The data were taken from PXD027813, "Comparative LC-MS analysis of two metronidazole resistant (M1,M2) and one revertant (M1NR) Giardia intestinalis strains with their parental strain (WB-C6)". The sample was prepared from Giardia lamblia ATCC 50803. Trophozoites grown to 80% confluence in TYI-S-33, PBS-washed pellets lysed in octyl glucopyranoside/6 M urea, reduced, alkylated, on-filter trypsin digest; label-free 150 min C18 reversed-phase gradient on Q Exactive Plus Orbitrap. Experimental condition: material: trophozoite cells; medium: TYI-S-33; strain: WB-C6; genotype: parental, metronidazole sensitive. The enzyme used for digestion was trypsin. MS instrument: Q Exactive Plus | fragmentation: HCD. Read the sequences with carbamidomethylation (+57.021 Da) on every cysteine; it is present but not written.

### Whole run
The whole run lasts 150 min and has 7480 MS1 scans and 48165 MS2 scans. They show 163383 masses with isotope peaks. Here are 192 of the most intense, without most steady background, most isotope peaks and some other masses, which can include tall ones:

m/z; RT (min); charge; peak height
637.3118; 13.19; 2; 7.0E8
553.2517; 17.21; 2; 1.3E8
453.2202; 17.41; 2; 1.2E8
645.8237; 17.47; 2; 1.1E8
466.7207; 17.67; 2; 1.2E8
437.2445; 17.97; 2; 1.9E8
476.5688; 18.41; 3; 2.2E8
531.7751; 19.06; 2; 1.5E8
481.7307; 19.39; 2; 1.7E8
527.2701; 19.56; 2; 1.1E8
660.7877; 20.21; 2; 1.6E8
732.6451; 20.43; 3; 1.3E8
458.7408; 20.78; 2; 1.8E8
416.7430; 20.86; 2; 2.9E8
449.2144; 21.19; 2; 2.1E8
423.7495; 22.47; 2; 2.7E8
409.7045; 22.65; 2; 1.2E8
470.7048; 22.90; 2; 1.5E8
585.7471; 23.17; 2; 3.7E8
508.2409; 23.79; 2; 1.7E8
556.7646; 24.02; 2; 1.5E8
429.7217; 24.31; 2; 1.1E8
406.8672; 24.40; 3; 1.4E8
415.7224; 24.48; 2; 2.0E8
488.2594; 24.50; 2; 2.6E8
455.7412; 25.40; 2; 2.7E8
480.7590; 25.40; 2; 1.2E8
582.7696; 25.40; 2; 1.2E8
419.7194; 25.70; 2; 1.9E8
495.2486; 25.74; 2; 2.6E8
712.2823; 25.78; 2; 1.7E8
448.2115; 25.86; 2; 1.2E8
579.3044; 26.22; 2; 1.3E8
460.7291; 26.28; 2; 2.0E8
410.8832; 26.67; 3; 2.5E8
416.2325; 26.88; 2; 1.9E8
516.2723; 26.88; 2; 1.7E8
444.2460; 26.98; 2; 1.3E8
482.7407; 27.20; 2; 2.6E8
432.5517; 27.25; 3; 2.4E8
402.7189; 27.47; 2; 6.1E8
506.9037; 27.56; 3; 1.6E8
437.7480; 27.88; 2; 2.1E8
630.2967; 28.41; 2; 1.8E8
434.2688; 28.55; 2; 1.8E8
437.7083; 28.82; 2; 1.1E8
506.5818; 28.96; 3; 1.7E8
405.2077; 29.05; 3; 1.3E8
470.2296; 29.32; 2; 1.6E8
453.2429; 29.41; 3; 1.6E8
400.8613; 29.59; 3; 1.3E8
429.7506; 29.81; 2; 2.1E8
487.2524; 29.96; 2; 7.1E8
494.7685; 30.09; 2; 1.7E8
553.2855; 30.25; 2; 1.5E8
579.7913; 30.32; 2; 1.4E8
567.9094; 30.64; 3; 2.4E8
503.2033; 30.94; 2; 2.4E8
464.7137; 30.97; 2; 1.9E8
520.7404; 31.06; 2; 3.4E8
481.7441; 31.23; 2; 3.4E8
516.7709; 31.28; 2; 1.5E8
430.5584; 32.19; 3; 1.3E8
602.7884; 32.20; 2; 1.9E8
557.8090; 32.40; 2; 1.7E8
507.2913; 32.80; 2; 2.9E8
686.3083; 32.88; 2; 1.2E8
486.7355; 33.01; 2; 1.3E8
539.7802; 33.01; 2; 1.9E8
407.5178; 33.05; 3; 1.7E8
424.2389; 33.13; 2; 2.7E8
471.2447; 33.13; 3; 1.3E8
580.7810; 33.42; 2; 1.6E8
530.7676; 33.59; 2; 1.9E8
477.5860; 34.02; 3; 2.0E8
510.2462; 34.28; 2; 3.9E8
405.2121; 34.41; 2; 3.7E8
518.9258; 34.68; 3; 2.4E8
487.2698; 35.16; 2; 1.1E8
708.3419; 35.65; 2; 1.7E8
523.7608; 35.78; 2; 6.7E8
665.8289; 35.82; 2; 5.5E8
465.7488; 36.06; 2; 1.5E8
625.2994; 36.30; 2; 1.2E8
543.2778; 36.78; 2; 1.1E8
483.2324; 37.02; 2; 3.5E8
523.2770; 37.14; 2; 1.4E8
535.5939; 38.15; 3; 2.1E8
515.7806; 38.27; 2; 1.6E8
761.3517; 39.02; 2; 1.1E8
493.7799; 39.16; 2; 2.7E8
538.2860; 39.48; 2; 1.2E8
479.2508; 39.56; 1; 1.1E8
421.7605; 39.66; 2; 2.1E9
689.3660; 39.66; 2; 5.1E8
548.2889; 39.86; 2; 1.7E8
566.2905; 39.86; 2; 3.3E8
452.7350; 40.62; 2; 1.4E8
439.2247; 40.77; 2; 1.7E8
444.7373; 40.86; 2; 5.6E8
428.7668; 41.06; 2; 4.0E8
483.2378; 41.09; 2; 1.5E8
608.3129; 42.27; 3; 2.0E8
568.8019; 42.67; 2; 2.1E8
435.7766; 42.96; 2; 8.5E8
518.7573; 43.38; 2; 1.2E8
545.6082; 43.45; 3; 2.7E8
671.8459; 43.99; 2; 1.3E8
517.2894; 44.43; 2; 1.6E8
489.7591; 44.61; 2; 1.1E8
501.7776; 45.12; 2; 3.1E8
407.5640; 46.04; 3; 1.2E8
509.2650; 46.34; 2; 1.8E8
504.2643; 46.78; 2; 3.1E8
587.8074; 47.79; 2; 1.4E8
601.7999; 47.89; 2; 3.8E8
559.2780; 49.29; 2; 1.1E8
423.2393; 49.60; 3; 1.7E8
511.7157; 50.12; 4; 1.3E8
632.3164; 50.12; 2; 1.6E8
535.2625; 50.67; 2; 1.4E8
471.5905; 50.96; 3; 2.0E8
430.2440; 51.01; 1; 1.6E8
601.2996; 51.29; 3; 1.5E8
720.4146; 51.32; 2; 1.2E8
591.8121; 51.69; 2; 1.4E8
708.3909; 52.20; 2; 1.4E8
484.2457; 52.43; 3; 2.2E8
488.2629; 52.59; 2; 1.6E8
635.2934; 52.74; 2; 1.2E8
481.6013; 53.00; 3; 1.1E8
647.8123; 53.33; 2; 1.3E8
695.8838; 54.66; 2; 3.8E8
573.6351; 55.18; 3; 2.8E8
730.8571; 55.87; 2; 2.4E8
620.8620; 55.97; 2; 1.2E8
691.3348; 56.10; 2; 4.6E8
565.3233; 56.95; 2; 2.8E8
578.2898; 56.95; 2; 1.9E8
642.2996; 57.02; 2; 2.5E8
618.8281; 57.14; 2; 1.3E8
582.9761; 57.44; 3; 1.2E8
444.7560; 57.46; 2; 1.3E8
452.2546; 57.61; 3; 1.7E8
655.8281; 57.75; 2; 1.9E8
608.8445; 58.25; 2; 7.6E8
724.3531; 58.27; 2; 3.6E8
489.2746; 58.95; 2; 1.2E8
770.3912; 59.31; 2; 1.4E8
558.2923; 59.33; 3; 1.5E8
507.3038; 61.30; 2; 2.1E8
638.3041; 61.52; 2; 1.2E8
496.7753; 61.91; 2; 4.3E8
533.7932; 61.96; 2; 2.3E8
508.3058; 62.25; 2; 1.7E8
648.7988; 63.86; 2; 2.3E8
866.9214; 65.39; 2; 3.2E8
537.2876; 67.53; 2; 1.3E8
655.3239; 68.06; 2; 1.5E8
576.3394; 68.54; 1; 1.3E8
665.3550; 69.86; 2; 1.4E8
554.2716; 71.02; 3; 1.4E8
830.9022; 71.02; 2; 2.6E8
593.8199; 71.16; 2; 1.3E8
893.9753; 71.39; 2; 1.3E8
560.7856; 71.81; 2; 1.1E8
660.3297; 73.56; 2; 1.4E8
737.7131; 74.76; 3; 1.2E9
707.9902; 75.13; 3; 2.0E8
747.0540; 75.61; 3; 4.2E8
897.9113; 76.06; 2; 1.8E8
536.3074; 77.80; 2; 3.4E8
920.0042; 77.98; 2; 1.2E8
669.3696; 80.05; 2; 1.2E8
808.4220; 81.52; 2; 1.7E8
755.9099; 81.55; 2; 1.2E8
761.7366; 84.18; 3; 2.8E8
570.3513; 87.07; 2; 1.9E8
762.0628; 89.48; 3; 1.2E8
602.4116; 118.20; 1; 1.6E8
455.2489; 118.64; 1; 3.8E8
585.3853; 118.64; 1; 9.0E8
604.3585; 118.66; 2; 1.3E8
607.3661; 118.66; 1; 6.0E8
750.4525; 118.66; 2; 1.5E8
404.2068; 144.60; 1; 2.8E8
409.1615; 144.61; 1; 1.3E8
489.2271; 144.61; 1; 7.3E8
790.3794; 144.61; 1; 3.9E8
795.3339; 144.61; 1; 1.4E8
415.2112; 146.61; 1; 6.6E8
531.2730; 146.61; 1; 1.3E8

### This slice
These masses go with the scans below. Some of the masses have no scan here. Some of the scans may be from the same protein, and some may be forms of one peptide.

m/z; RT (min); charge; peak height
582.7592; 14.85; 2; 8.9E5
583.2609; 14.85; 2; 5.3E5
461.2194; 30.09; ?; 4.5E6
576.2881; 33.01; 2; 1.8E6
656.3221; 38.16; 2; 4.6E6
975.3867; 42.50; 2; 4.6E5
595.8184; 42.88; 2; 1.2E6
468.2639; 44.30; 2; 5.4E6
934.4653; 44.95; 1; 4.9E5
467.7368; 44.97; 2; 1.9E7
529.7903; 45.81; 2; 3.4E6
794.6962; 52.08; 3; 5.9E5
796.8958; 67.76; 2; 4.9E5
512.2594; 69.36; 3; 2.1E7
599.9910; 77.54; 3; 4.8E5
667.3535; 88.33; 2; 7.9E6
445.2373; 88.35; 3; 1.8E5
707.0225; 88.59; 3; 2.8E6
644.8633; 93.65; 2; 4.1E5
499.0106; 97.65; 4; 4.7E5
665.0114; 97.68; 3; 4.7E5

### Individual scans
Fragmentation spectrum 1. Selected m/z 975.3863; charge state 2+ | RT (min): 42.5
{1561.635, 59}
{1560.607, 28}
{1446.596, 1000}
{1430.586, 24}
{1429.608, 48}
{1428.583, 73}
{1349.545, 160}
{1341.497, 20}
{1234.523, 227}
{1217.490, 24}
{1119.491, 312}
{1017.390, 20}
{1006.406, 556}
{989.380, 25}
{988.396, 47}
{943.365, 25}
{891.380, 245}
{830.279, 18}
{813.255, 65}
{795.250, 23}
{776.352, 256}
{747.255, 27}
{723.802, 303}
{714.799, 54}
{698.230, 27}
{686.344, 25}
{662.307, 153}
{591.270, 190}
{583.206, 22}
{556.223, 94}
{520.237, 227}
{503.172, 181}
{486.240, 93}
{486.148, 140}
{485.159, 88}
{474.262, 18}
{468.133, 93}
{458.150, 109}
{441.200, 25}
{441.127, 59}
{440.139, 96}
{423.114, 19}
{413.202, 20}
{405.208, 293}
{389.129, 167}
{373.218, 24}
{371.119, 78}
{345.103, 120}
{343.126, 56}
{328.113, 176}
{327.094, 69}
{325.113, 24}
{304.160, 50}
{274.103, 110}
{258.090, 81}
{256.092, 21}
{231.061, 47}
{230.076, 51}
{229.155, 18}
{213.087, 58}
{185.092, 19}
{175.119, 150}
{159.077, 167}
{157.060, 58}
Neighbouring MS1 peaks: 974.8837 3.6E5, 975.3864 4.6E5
Call: SADDNPDDLDDNAADTER picked at isotope +1 (0.99)
Protein: Dynein regulatory complex subunit 7 C-terminal domain-containing protein (GL50803_0037452, A8BG63)
What each peak is: 175.119 -> y1; 304.160 -> y2; 405.208 -> y3; 520.237 -> y4; 591.270 -> y5; 662.307 -> y6; 776.352 -> y7; 891.380 -> y8; 1006.406 -> y9; 1119.491 -> y10; 1234.523 -> y11; 1349.545 -> y12; 1446.596 -> y13; 723.802 -> y13 2+; 159.077 -> b2; 274.103 -> b3; 389.129 -> b4; 503.172 -> b5; 830.279 -> b8; 943.365 -> b9; 988.396 -> y9-H2O; 989.380 -> y9-NH3; 1217.490 -> y11-NH3; 1428.583 -> y13-H2O; 714.799 -> y13-H2O 2+; 256.092 -> b3-H2O; 371.119 -> b4-H2O; 485.159 -> b5-H2O; 486.148 -> b5-NH3; 698.230 -> b7-NH3; 813.255 -> b8-NH3; 185.092 -> internal PD-CO; 213.087 -> internal PD; 230.076 -> internal DN; 231.061 -> internal DD; 328.113 -> internal PDD; 345.103 -> internal DDN; 441.200 -> internal PDDL; 556.223 -> internal PDDLD

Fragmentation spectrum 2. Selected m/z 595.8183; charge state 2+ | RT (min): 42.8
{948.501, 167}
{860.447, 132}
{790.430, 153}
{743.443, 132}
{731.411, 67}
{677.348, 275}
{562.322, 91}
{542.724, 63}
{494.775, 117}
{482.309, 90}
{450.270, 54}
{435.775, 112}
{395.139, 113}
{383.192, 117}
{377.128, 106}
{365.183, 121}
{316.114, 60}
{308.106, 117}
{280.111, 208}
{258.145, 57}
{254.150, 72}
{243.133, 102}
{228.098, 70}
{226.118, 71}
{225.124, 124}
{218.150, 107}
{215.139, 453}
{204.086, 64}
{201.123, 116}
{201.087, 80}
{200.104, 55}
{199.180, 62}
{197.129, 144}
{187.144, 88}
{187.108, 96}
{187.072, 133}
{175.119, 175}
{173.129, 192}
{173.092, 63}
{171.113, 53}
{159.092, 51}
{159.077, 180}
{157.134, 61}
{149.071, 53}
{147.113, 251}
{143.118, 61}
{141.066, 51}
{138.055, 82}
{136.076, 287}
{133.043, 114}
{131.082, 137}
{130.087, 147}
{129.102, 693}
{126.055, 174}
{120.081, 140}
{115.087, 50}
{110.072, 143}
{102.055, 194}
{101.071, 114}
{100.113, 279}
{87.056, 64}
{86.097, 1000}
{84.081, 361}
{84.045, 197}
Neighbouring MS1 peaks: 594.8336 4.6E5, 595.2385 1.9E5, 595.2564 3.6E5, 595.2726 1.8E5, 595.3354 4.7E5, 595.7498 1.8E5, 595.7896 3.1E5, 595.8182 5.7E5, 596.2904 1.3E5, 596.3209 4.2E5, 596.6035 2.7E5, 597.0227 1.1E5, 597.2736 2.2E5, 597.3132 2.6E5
Call: ELGTIDSSAVAK (0.99)
Protein: Dynein regulatory complex subunit 7 C-terminal domain-containing protein (GL50803_0037452, A8BG63)
What each peak is: 147.113 -> y1; 218.150 -> y2; 562.322 -> y6; 677.348 -> y7; 790.430 -> y8; 948.501 -> y10; 243.133 -> b2; 129.102 -> y1-H2O; 130.087 -> y1-NH3; 201.123 -> y2-NH3; 225.124 -> b2-H2O; 383.192 -> b4-H2O; 102.055 -> a1; 215.139 -> a2; 258.145 -> internal SAV; 84.045 -> E-H2O immonium; 84.081 -> K-NH3 immonium; 86.097 -> L/I immonium

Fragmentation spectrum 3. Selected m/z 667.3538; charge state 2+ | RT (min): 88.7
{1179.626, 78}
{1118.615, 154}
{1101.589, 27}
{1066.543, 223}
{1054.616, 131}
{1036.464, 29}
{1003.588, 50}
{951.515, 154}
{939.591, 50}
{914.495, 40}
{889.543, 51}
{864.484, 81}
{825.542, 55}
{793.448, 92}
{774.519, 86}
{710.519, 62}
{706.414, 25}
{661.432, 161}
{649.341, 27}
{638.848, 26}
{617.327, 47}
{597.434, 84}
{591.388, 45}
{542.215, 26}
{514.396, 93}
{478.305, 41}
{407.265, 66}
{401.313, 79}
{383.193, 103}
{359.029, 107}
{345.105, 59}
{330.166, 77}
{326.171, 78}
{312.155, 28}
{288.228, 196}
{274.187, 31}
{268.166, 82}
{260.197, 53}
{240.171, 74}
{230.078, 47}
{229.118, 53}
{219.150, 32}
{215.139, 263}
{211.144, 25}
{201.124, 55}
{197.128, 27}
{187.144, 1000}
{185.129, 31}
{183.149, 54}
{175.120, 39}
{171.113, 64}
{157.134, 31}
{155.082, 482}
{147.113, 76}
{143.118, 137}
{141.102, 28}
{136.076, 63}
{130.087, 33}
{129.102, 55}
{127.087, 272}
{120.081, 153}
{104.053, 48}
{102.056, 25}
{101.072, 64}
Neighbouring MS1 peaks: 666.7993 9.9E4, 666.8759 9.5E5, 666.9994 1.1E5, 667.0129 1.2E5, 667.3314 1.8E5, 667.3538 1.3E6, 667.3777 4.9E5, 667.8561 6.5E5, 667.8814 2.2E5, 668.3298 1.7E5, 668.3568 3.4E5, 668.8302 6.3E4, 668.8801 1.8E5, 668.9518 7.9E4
Call: GPLDSASDLAFLK (0.99)
Protein: Uridine nucleosidase (GL50803_0013272, A8BRI9)
What each peak is: 147.113 -> y1; 260.197 -> y2; 407.265 -> y3; 478.305 -> y4; 591.388 -> y5; 706.414 -> y6; 793.448 -> y7; 864.484 -> y8; 951.515 -> y9; 1066.543 -> y10; 1179.626 -> y11; 638.848 -> y12 2+; 155.082 -> b2; 268.166 -> b3; 383.193 -> b4; 129.102 -> y1-H2O; 130.087 -> y1-NH3; 127.087 -> a2; 240.171 -> a3; 326.171 -> internal PLD; 120.081 -> F immonium

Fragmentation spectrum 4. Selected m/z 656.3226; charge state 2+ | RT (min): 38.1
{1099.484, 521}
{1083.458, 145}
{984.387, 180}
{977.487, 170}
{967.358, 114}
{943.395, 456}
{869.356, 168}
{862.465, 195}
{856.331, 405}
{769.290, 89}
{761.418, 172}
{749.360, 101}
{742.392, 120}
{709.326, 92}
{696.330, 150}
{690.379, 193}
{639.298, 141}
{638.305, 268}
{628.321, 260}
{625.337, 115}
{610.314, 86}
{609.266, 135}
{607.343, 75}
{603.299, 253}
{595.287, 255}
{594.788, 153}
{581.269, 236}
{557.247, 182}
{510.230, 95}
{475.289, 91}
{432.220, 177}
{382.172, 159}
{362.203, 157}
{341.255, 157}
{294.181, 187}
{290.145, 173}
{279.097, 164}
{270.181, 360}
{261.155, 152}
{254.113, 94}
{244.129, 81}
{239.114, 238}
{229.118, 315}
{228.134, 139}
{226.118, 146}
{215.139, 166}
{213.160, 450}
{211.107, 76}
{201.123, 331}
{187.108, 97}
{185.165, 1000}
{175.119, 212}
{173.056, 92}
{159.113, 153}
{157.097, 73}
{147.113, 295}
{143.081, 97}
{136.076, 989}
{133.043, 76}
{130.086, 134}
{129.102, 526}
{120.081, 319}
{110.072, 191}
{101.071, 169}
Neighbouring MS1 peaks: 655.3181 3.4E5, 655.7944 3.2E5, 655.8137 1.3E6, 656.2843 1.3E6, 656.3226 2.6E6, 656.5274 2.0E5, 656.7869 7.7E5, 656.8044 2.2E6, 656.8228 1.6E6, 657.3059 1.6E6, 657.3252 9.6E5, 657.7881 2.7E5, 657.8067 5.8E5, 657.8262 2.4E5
Call: LVGVSCTYGNNK (0.99)
Protein: Uridine nucleosidase (GL50803_0013272, A8BRI9)
What each peak is: 147.113 -> y1; 261.155 -> y2; 432.220 -> y4; 595.287 -> y5; 696.330 -> y6; 943.395 -> y8; 1099.484 -> y10; 213.160 -> b2; 270.181 -> b3; 129.102 -> y1-H2O; 130.086 -> y1-NH3; 244.129 -> y2-NH3; 185.165 -> a2; 133.043 -> C(cam) immonium; 136.076 -> Y immonium
Likely interfering peptide: GDYDTASQLTNK, charge 2, m/z 656.80; its peaks: 173.056 -> b2; 362.203 -> y3; 475.289 -> y4; 690.379 -> y6; 761.418 -> y7; 862.465 -> y8; 977.487 -> y9

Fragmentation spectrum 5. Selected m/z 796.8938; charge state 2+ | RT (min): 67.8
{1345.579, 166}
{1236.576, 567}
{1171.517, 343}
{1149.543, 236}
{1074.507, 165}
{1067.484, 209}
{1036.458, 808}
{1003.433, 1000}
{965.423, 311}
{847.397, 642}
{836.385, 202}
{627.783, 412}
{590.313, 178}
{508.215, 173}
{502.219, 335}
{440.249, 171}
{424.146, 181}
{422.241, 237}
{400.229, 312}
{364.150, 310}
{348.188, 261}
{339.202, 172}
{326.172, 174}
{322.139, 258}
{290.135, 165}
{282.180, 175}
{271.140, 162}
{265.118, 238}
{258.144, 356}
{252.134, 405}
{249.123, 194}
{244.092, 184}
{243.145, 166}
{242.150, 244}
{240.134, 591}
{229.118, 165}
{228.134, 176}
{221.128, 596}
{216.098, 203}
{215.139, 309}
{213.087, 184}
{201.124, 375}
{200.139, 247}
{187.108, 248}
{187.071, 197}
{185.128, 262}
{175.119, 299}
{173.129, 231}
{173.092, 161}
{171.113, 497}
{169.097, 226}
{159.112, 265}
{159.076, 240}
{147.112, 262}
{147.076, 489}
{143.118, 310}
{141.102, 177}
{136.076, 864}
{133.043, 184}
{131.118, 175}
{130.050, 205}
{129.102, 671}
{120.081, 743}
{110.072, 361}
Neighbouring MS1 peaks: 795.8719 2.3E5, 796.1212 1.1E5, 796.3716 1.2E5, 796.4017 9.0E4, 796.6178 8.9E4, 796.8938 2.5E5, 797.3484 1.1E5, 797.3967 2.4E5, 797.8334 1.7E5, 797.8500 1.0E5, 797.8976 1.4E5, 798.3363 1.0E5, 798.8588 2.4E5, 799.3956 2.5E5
Call: VASVSIAEMDELNSK (0.99)
Protein: Uridine nucleosidase (GL50803_0013272, A8BRI9)
What each peak is: 147.112 -> y1; 348.188 -> y3; 590.313 -> y5; 836.385 -> y7; 965.423 -> y8; 1036.458 -> y9; 1149.543 -> y10; 1236.576 -> y11; 171.113 -> b2; 258.144 -> b3; 129.102 -> y1-H2O; 240.134 -> b3-H2O; 339.202 -> b4-H2O; 143.118 -> a2

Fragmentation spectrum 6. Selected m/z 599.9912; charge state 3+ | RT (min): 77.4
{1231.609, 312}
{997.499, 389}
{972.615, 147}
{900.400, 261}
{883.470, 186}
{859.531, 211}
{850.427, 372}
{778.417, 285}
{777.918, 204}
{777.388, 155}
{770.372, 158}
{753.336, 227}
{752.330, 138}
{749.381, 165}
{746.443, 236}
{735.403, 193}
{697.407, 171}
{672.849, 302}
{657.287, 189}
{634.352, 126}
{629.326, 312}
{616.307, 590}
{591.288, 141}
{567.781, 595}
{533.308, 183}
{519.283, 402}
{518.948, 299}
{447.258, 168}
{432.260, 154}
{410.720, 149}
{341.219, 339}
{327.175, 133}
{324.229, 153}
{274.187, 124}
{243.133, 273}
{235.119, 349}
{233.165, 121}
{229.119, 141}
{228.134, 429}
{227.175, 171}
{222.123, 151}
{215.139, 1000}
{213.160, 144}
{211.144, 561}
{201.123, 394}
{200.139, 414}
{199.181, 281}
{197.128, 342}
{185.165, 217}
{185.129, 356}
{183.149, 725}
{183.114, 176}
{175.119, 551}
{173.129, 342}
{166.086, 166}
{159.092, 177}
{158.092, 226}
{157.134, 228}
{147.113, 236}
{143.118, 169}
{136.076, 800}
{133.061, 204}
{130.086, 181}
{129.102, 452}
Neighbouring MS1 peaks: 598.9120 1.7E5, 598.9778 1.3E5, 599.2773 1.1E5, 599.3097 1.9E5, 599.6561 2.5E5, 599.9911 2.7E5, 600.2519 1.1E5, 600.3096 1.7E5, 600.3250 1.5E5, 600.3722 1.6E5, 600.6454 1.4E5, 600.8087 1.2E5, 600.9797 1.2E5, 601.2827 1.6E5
Call: ELPILPHFDTTTSAVR picked at isotope +1 (0.99)
Protein: Dynein regulatory complex subunit 7 C-terminal domain-containing protein (GL50803_0037452, A8BG63)
What each peak is: 175.119 -> y1; 274.187 -> y2; 432.260 -> y4; 533.308 -> y5; 634.352 -> y6; 735.403 -> y7; 850.427 -> y8; 997.499 -> y9; 567.781 -> y10 2+; 1231.609 -> y11; 616.307 -> y11 2+; 672.849 -> y12 2+; 777.918 -> y14 2+; 518.948 -> y14 3+; 243.133 -> b2; 158.092 -> y1-NH3; 215.139 -> a2; 324.229 -> internal LPI; 519.283 -> y14 3+ M+1; 778.417 -> y14 2+ M+1

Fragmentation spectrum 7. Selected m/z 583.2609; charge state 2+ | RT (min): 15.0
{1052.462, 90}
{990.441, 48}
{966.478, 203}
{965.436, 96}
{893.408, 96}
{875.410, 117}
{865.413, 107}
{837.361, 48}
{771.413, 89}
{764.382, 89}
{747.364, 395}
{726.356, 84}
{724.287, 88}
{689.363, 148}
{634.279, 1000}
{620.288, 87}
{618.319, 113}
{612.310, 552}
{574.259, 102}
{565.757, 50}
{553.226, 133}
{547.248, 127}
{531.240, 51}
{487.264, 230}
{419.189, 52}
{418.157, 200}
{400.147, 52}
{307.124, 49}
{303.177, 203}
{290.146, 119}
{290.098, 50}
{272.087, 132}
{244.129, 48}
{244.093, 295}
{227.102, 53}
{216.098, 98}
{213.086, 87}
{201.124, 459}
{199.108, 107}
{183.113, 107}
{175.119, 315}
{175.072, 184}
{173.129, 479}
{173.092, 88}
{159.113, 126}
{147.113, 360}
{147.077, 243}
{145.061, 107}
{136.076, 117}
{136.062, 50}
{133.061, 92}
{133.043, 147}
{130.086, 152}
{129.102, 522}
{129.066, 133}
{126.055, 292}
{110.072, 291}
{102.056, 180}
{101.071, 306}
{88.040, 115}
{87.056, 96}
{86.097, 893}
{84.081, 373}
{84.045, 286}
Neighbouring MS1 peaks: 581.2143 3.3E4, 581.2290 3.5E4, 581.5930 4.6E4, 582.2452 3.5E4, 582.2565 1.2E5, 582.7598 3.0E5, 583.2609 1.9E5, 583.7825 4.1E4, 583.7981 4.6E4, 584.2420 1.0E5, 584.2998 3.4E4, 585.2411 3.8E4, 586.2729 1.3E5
Call: SSDQISQEDR picked at isotope +1 (0.99)
Protein: Dynein regulatory complex subunit 7 C-terminal domain-containing protein (GL50803_0037452, A8BG63)
What each peak is: 175.119 -> y1; 290.146 -> y2; 419.189 -> y3; 547.248 -> y4; 634.279 -> y5; 747.364 -> y6; 990.441 -> y8; 175.072 -> b2; 290.098 -> b3; 418.157 -> b4; 531.240 -> b5; 272.087 -> b3-H2O; 400.147 -> b4-H2O; 147.077 -> a2; 84.045 -> E-H2O immonium; 86.097 -> L/I immonium; 88.040 -> D immonium; 101.071 -> Q immonium; 102.056 -> E immonium

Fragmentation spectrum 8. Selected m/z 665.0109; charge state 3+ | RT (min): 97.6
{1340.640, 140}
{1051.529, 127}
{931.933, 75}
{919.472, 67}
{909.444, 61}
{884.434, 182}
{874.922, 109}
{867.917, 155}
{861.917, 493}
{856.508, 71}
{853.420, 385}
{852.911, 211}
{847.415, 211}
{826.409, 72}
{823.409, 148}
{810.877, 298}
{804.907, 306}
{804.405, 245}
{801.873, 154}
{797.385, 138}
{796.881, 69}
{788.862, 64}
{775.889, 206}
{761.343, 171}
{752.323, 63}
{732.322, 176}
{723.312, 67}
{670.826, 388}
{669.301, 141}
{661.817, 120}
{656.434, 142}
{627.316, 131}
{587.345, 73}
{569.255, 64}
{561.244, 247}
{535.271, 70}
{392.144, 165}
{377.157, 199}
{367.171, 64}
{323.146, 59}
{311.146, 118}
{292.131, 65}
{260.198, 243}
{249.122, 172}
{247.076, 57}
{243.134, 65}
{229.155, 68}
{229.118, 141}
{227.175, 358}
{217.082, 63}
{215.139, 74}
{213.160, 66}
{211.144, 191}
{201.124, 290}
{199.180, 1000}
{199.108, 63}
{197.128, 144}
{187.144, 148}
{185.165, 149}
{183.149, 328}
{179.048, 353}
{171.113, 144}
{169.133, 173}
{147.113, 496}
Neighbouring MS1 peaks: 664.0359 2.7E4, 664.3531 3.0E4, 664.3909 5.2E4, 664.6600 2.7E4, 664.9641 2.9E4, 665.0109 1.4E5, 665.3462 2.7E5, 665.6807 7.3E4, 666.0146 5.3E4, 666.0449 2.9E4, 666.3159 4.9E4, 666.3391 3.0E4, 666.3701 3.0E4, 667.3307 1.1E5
Call: IIDTPIPFSDEAPSVLIK and a calcium ion in place of two protons (+37.947 Da), position not fixed by the fragments (0.90)
Protein: Uridine nucleosidase (GL50803_0013272, A8BRI9)
What each peak is: 147.113 -> y1; 260.198 -> y2; 187.144 -> y3 2+; 656.434 -> y6; 856.508 -> y8; 1340.640 -> y12; 670.826 -> y12 2+; 775.889 -> y14 2+; 826.409 -> y15 2+; 627.316 -> y17 3+; 227.175 -> b2; 661.817 -> y12-H2O 2+; 874.922 -> y16-H2O 2+; 199.180 -> a2

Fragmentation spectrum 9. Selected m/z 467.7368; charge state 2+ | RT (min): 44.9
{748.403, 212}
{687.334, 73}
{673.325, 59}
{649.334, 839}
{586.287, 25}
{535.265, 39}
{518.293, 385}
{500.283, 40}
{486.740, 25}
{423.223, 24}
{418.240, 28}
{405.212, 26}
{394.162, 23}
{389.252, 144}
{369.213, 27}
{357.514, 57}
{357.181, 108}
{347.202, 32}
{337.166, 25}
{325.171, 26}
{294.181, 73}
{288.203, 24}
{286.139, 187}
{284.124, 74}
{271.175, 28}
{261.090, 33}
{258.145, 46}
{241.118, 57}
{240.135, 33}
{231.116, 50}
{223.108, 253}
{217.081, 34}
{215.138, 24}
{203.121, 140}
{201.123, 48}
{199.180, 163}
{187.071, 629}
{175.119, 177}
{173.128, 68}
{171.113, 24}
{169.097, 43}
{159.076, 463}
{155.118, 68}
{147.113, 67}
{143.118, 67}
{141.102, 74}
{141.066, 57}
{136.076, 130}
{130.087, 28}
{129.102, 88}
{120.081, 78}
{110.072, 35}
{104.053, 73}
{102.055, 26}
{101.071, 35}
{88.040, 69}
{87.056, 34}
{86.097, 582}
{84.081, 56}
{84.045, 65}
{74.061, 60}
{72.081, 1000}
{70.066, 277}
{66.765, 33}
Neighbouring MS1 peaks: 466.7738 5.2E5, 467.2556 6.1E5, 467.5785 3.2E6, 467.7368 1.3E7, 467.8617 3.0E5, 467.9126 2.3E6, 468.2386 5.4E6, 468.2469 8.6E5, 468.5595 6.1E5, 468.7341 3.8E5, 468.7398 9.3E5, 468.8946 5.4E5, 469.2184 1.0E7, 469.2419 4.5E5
Call: DAVMETLR (0.99)
Protein: Uridine nucleosidase (GL50803_0013272, A8BRI9)
What each peak is: 175.119 -> y1; 288.203 -> y2; 389.252 -> y3; 518.293 -> y4; 649.334 -> y5; 325.171 -> y5 2+; 748.403 -> y6; 187.071 -> b2; 286.139 -> b3; 271.175 -> y2-NH3; 500.283 -> y4-H2O; 88.040 -> a1; 159.076 -> a2; 258.145 -> a3; 143.118 -> internal AV-CO; 171.113 -> internal AV; 203.121 -> internal VM-CO; 215.138 -> internal TL; 231.116 -> internal VM; 261.090 -> internal ME; 72.081 -> V immonium; 74.061 -> T immonium; 84.045 -> E-H2O immonium; 86.097 -> L/I immonium; 102.055 -> E immonium; 104.053 -> M immonium

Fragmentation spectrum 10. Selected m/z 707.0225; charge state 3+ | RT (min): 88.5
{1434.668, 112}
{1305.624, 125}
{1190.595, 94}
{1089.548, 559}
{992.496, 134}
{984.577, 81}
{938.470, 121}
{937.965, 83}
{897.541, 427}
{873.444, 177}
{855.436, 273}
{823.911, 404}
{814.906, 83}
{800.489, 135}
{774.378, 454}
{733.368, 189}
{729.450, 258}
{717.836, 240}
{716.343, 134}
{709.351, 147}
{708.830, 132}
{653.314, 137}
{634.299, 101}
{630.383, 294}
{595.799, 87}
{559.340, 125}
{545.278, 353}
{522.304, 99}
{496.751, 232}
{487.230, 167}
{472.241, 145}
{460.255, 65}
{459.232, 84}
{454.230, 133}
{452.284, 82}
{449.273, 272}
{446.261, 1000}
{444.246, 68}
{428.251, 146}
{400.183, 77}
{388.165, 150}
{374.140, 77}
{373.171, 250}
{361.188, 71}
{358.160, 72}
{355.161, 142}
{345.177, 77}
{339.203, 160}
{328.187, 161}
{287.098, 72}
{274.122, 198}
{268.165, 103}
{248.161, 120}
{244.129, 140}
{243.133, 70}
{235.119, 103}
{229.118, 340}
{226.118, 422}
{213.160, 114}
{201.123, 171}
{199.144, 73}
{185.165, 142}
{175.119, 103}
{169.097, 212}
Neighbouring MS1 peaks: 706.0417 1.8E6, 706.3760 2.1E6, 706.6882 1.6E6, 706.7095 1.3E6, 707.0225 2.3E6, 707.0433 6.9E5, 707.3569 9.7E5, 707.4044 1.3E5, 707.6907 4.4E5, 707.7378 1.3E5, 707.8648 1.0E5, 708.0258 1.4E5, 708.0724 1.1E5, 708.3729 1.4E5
Call: GSVEVVLEDTPHFGETVFR picked at isotope +1 (0.99)
Protein: Uridine nucleosidase (GL50803_0013272, A8BRI9)
What each peak is: 175.119 -> y1; 522.304 -> y4; 855.436 -> y7; 992.496 -> y8; 496.751 -> y8 2+; 1089.548 -> y9; 545.278 -> y9 2+; 1190.595 -> y10; 595.799 -> y10 2+; 1305.624 -> y11; 653.314 -> y11 2+; 1434.668 -> y12; 717.836 -> y12 2+; 774.378 -> y13 2+; 823.911 -> y14 2+; 873.444 -> y15 2+; 937.965 -> y16 2+; 244.129 -> b3; 373.171 -> b4; 472.241 -> b5; 708.830 -> y12-H2O 2+; 814.906 -> y14-H2O 2+; 226.118 -> b3-H2O; 355.161 -> b4-H2O; 454.230 -> b5-H2O; 345.177 -> a4; 444.246 -> a5; 185.165 -> internal VL-CO; 199.144 -> internal VV; 201.123 -> internal TV; 213.160 -> internal VL; 229.118 -> internal VE; 235.119 -> internal PH; 243.133 -> internal LE; 328.187 -> internal VEV; 358.160 -> internal LED; 938.470 -> y16 2+ M+1

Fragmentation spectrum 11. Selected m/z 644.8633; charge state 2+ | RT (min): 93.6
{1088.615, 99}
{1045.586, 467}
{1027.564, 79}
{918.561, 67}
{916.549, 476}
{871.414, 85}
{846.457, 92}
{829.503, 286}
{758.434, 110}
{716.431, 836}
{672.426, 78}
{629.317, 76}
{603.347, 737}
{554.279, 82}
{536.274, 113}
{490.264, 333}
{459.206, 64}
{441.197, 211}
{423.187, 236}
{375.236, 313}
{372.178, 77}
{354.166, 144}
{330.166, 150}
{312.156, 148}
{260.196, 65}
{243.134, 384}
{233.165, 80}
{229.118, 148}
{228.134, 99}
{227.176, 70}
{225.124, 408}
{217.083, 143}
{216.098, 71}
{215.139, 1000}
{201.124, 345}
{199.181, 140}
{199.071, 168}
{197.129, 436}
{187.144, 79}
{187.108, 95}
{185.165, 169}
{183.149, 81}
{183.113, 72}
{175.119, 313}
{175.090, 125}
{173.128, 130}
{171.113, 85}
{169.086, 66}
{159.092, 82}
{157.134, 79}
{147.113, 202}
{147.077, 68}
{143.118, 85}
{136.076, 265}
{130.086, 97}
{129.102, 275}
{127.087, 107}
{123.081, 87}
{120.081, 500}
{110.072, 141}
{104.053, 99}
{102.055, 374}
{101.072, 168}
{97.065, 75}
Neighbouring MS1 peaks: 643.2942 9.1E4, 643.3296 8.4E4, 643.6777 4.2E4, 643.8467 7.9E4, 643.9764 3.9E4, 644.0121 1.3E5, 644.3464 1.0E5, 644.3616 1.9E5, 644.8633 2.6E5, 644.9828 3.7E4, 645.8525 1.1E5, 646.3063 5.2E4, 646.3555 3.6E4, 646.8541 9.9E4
Call: EIESLIIDSLR picked at isotope +1 (0.99)
Protein: Dynein regulatory complex subunit 7 C-terminal domain-containing protein (GL50803_0037452, A8BG63)
What each peak is: 175.119 -> y1; 375.236 -> y3; 490.264 -> y4; 603.347 -> y5; 716.431 -> y6; 916.549 -> y8; 1045.586 -> y9; 243.134 -> b2; 372.178 -> b3; 459.206 -> b4; 225.124 -> b2-H2O; 354.166 -> b3-H2O; 441.197 -> b4-H2O; 554.279 -> b5-H2O; 102.055 -> a1; 215.139 -> a2; 173.128 -> internal SL-CO; 183.113 -> internal SL-H2O; 199.071 -> internal ES-H2O; 199.181 -> internal LI-CO; 201.124 -> internal SL; 217.083 -> internal ES; 227.176 -> internal LI; 229.118 -> internal ID; 312.156 -> internal IES-H2O; 330.166 -> internal IES

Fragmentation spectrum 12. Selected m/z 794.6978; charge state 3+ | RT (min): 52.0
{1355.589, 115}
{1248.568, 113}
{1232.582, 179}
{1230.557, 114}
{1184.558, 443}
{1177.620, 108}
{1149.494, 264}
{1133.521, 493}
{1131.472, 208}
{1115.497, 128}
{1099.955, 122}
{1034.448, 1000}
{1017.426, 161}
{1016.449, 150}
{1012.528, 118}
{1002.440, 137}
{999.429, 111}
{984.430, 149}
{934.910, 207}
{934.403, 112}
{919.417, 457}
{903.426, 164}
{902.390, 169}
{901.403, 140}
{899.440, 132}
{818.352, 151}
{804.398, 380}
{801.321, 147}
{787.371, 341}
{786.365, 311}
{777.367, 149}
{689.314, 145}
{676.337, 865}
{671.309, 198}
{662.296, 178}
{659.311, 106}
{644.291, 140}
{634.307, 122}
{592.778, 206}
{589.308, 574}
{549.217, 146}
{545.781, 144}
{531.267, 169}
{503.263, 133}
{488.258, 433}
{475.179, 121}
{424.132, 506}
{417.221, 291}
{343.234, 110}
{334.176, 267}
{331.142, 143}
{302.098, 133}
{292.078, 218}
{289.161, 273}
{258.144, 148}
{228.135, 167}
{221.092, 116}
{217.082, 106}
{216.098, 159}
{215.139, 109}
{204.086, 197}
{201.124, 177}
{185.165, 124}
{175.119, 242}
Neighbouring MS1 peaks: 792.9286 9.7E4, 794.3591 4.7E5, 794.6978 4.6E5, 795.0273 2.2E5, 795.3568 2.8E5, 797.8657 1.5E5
Call: SGDNTTLETTEVVDDQSTAQNR picked at isotope +1 (0.99)
Protein: Dynein regulatory complex subunit 7 C-terminal domain-containing protein (GL50803_0037452, A8BG63)
What each peak is: 175.119 -> y1; 289.161 -> y2; 417.221 -> y3; 488.258 -> y4; 589.308 -> y5; 676.337 -> y6; 804.398 -> y7; 1034.448 -> y9; 1133.521 -> y10; 1232.582 -> y11; 903.426 -> y16 2+; 475.179 -> b5; 689.314 -> b7; 818.352 -> b8; 919.417 -> b9; 1149.494 -> b11; 1248.568 -> b12; 659.311 -> y6-NH3; 787.371 -> y7-NH3; 1016.449 -> y9-H2O; 1017.426 -> y9-NH3; 1115.497 -> y10-H2O; 671.309 -> b7-H2O; 801.321 -> b8-NH3; 901.403 -> b9-H2O; 902.390 -> b9-NH3; 1002.440 -> b10-H2O; 1131.472 -> b11-H2O; 1230.557 -> b12-H2O; 215.139 -> internal TL; 216.098 -> internal NT

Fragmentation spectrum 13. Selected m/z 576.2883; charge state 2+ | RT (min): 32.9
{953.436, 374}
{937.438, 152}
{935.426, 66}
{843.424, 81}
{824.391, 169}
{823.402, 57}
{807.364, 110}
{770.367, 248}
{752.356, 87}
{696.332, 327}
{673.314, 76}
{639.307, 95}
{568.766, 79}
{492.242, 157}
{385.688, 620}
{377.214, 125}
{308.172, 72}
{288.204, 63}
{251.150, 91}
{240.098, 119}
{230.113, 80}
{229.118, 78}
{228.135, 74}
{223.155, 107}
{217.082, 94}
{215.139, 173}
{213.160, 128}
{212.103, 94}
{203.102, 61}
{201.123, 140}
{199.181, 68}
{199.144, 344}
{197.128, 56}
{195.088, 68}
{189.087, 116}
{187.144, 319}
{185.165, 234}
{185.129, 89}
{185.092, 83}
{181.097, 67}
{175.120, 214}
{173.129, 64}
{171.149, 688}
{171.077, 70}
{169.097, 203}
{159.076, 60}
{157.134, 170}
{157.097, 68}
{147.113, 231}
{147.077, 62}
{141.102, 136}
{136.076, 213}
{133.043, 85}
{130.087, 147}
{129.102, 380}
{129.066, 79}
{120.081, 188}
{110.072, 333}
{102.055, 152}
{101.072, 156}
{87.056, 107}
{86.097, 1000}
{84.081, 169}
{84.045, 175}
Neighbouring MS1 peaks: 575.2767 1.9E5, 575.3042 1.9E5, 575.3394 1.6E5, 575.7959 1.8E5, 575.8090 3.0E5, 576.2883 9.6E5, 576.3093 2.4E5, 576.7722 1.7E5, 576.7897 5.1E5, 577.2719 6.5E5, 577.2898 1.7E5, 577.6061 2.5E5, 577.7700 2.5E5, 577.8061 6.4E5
Call: VVEQGFDTTR (0.99)
Protein: Dynein regulatory complex subunit 7 C-terminal domain-containing protein (GL50803_0037452, A8BG63)
What each peak is: 175.120 -> y1; 377.214 -> y3; 492.242 -> y4; 639.307 -> y5; 696.332 -> y6; 824.391 -> y7; 953.436 -> y8; 199.144 -> b2; 807.364 -> y7-NH3; 935.426 -> y8-H2O; 171.149 -> a2; 84.045 -> E-H2O immonium; 101.072 -> Q immonium; 102.055 -> E immonium; 120.081 -> F immonium

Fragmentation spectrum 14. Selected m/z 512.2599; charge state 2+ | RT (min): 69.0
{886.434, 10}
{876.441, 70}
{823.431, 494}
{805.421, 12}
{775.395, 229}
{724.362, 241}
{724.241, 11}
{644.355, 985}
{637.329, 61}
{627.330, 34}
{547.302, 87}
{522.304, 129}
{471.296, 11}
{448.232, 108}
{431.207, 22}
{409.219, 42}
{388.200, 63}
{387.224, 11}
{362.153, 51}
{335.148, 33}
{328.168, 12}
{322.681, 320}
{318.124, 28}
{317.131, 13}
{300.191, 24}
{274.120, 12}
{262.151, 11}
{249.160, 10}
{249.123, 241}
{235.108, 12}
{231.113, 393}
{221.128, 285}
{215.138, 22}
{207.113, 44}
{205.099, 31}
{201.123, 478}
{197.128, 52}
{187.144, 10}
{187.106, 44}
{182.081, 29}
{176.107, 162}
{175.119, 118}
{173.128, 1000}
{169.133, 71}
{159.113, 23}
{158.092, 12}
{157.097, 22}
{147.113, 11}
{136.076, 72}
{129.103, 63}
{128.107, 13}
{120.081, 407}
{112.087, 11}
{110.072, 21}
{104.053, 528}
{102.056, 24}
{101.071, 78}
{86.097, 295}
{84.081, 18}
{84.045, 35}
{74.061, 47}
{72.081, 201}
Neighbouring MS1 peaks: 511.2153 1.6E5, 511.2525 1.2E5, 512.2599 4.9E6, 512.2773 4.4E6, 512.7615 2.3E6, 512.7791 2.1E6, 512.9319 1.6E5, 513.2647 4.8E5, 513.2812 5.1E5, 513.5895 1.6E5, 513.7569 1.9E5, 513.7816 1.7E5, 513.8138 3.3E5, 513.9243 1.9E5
Call: FTMPVLCR (0.99)
Protein: Uridine nucleosidase (GL50803_0013272, A8BRI9)
What each peak is: 175.119 -> y1; 335.148 -> y2; 448.232 -> y3; 547.302 -> y4; 644.355 -> y5; 322.681 -> y5 2+; 775.395 -> y6; 388.200 -> y6 2+; 876.441 -> y7; 249.123 -> b2; 158.092 -> y1-NH3; 318.124 -> y2-NH3; 431.207 -> y3-NH3; 627.330 -> y5-NH3; 231.113 -> b2-H2O; 362.153 -> b3-H2O; 221.128 -> a2; 169.133 -> internal PV-CO; 197.128 -> internal PV; 274.120 -> internal LC; 328.168 -> internal MPV; 72.081 -> V immonium; 74.061 -> T immonium; 86.097 -> L/I immonium; 104.053 -> M immonium; 112.087 -> R-NH3 immonium; 120.081 -> F immonium

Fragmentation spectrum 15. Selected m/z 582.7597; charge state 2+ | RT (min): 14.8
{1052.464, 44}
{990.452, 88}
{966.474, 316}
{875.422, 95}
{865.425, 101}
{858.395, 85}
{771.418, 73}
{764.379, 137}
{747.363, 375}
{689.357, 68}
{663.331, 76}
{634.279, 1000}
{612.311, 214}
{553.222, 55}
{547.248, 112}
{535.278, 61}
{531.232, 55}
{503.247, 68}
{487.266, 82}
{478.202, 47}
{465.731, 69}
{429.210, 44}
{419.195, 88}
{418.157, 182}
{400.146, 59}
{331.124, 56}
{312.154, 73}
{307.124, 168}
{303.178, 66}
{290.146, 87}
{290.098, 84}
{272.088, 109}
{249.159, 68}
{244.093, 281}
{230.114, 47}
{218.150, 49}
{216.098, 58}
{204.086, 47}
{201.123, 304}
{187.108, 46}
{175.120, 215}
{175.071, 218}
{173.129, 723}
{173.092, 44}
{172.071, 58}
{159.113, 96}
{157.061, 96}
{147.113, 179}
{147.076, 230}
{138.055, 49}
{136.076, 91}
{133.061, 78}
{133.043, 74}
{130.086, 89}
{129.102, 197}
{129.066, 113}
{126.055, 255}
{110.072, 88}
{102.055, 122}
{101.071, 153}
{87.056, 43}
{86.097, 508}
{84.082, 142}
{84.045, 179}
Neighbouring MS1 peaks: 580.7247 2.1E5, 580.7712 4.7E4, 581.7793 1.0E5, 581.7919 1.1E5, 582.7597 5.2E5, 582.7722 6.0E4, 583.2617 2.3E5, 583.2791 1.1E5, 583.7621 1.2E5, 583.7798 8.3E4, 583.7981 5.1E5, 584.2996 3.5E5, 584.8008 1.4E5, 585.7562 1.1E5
Call: SSDQISQEDR (0.99)
Protein: Dynein regulatory complex subunit 7 C-terminal domain-containing protein (GL50803_0037452, A8BG63)
What each peak is: 175.120 -> y1; 290.146 -> y2; 547.248 -> y4; 634.279 -> y5; 747.363 -> y6; 875.422 -> y7; 990.452 -> y8; 175.071 -> b2; 290.098 -> b3; 418.157 -> b4; 858.395 -> y7-NH3; 429.210 -> y7-H2O 2+; 157.061 -> b2-H2O; 272.088 -> b3-H2O; 400.146 -> b4-H2O; 147.076 -> a2; 173.129 -> internal IS-CO; 201.123 -> internal IS; 216.098 -> internal SQ; 244.093 -> internal DQ; 331.124 -> internal SDQ; 84.045 -> E-H2O immonium; 86.097 -> L/I immonium; 101.071 -> Q immonium; 102.055 -> E immonium

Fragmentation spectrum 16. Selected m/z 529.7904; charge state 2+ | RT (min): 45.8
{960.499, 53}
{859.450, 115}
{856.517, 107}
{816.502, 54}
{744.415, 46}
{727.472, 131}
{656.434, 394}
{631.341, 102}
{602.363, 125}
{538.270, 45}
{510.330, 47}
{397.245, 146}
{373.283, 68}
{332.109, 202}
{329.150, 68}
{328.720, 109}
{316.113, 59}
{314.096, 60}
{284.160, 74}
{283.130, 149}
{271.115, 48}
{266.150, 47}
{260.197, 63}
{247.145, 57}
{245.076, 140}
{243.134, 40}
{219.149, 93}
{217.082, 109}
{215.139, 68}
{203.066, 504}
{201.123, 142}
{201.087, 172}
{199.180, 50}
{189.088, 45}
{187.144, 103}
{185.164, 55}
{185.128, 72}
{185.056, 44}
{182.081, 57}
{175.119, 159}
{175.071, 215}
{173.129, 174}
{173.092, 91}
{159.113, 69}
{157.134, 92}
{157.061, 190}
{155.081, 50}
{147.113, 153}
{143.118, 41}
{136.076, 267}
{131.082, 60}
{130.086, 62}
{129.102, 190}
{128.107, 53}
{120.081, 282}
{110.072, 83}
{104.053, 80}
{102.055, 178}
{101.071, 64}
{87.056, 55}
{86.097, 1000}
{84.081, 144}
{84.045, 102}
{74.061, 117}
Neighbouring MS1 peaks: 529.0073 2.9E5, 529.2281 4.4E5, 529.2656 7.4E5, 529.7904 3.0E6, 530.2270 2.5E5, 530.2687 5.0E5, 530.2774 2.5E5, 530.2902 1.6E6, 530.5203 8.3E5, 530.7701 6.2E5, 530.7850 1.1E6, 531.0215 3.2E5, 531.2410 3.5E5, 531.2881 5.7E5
Against scan 8, this peptide measures about 934.44 Da lighter. Recurring here: that scan's y1, y2, y6 and y8.
Call: SDEAPSVLIK (0.99)
Protein: Uridine nucleosidase (GL50803_0013272, A8BRI9)
What each peak is: 147.113 -> y1; 260.197 -> y2; 373.283 -> y3; 656.434 -> y6; 328.720 -> y6 2+; 727.472 -> y7; 856.517 -> y8; 203.066 -> b2; 332.109 -> b3; 129.102 -> y1-H2O; 130.086 -> y1-NH3; 185.056 -> b2-H2O; 314.096 -> b3-H2O; 175.071 -> a2; 266.150 -> internal PSV-H2O; 284.160 -> internal PSV; 316.113 -> internal DEA; 397.245 -> internal PSVL; 510.330 -> internal PSVLI; 84.045 -> E-H2O immonium; 84.081 -> K-NH3 immonium; 86.097 -> L/I immonium; 102.055 -> E immonium

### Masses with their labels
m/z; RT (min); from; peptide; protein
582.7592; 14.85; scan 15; SSDQISQEDR; Dynein regulatory complex subunit 7 C-terminal domain-containing protein (A8BG63)
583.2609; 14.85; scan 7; SSDQISQEDR picked at isotope +1; Dynein regulatory complex subunit 7 C-terminal domain-containing protein (A8BG63)
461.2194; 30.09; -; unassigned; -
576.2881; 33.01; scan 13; VVEQGFDTTR; Dynein regulatory complex subunit 7 C-terminal domain-containing protein (A8BG63)
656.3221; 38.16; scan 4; LVGVSCTYGNNK; Uridine nucleosidase (A8BRI9)
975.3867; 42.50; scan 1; SADDNPDDLDDNAADTER picked at isotope +1; Dynein regulatory complex subunit 7 C-terminal domain-containing protein (A8BG63)
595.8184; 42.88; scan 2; ELGTIDSSAVAK; Dynein regulatory complex subunit 7 C-terminal domain-containing protein (A8BG63)
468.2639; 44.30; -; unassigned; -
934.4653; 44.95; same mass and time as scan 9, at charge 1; DAVMETLR; Uridine nucleosidase (A8BRI9)
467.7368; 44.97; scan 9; DAVMETLR; Uridine nucleosidase (A8BRI9)
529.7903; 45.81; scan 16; SDEAPSVLIK; Uridine nucleosidase (A8BRI9)
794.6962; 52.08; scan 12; SGDNTTLETTEVVDDQSTAQNR picked at isotope +1; Dynein regulatory complex subunit 7 C-terminal domain-containing protein (A8BG63)
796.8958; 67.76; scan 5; VASVSIAEMDELNSK; Uridine nucleosidase (A8BRI9)
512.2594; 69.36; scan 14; FTMPVLCR; Uridine nucleosidase (A8BRI9)
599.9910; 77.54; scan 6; ELPILPHFDTTTSAVR picked at isotope +1; Dynein regulatory complex subunit 7 C-terminal domain-containing protein (A8BG63)
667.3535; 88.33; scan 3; GPLDSASDLAFLK; Uridine nucleosidase (A8BRI9)
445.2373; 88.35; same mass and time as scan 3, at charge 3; GPLDSASDLAFLK; Uridine nucleosidase (A8BRI9)
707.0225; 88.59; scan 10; GSVEVVLEDTPHFGETVFR picked at isotope +1; Uridine nucleosidase (A8BRI9)
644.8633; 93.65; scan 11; EIESLIIDSLR picked at isotope +1; Dynein regulatory complex subunit 7 C-terminal domain-containing protein (A8BG63)
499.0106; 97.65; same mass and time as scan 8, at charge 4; IIDTPIPFSDEAPSVLIK with a calcium ion in place of two protons (+37.947 Da); the site is not settled; Uridine nucleosidase (A8BRI9)
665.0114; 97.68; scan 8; IIDTPIPFSDEAPSVLIK with a calcium ion in place of two protons (+37.947 Da); the site is not settled; Uridine nucleosidase (A8BRI9)

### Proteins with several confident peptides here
- Scans 1, 2, 6, 7, 11, 12, 13 and 15: 7 peptides of Dynein regulatory complex subunit 7 C-terminal domain-containing protein (GL50803_0037452, A8BG63). These scans cover residues 390-400, 635-644, 1222-1243, 1354-1371, 1499-1514, 1603-1614 and 1803-1812 of its 1863 residues.
- Scans 3, 4, 5, 8, 9, 10, 14 and 16: 8 peptides of Uridine nucleosidase (GL50803_0013272, A8BRI9). These scans cover residues 32-43, 69-89, 125-142, 258-272, 321-339 and 355-362 of its 367 residues.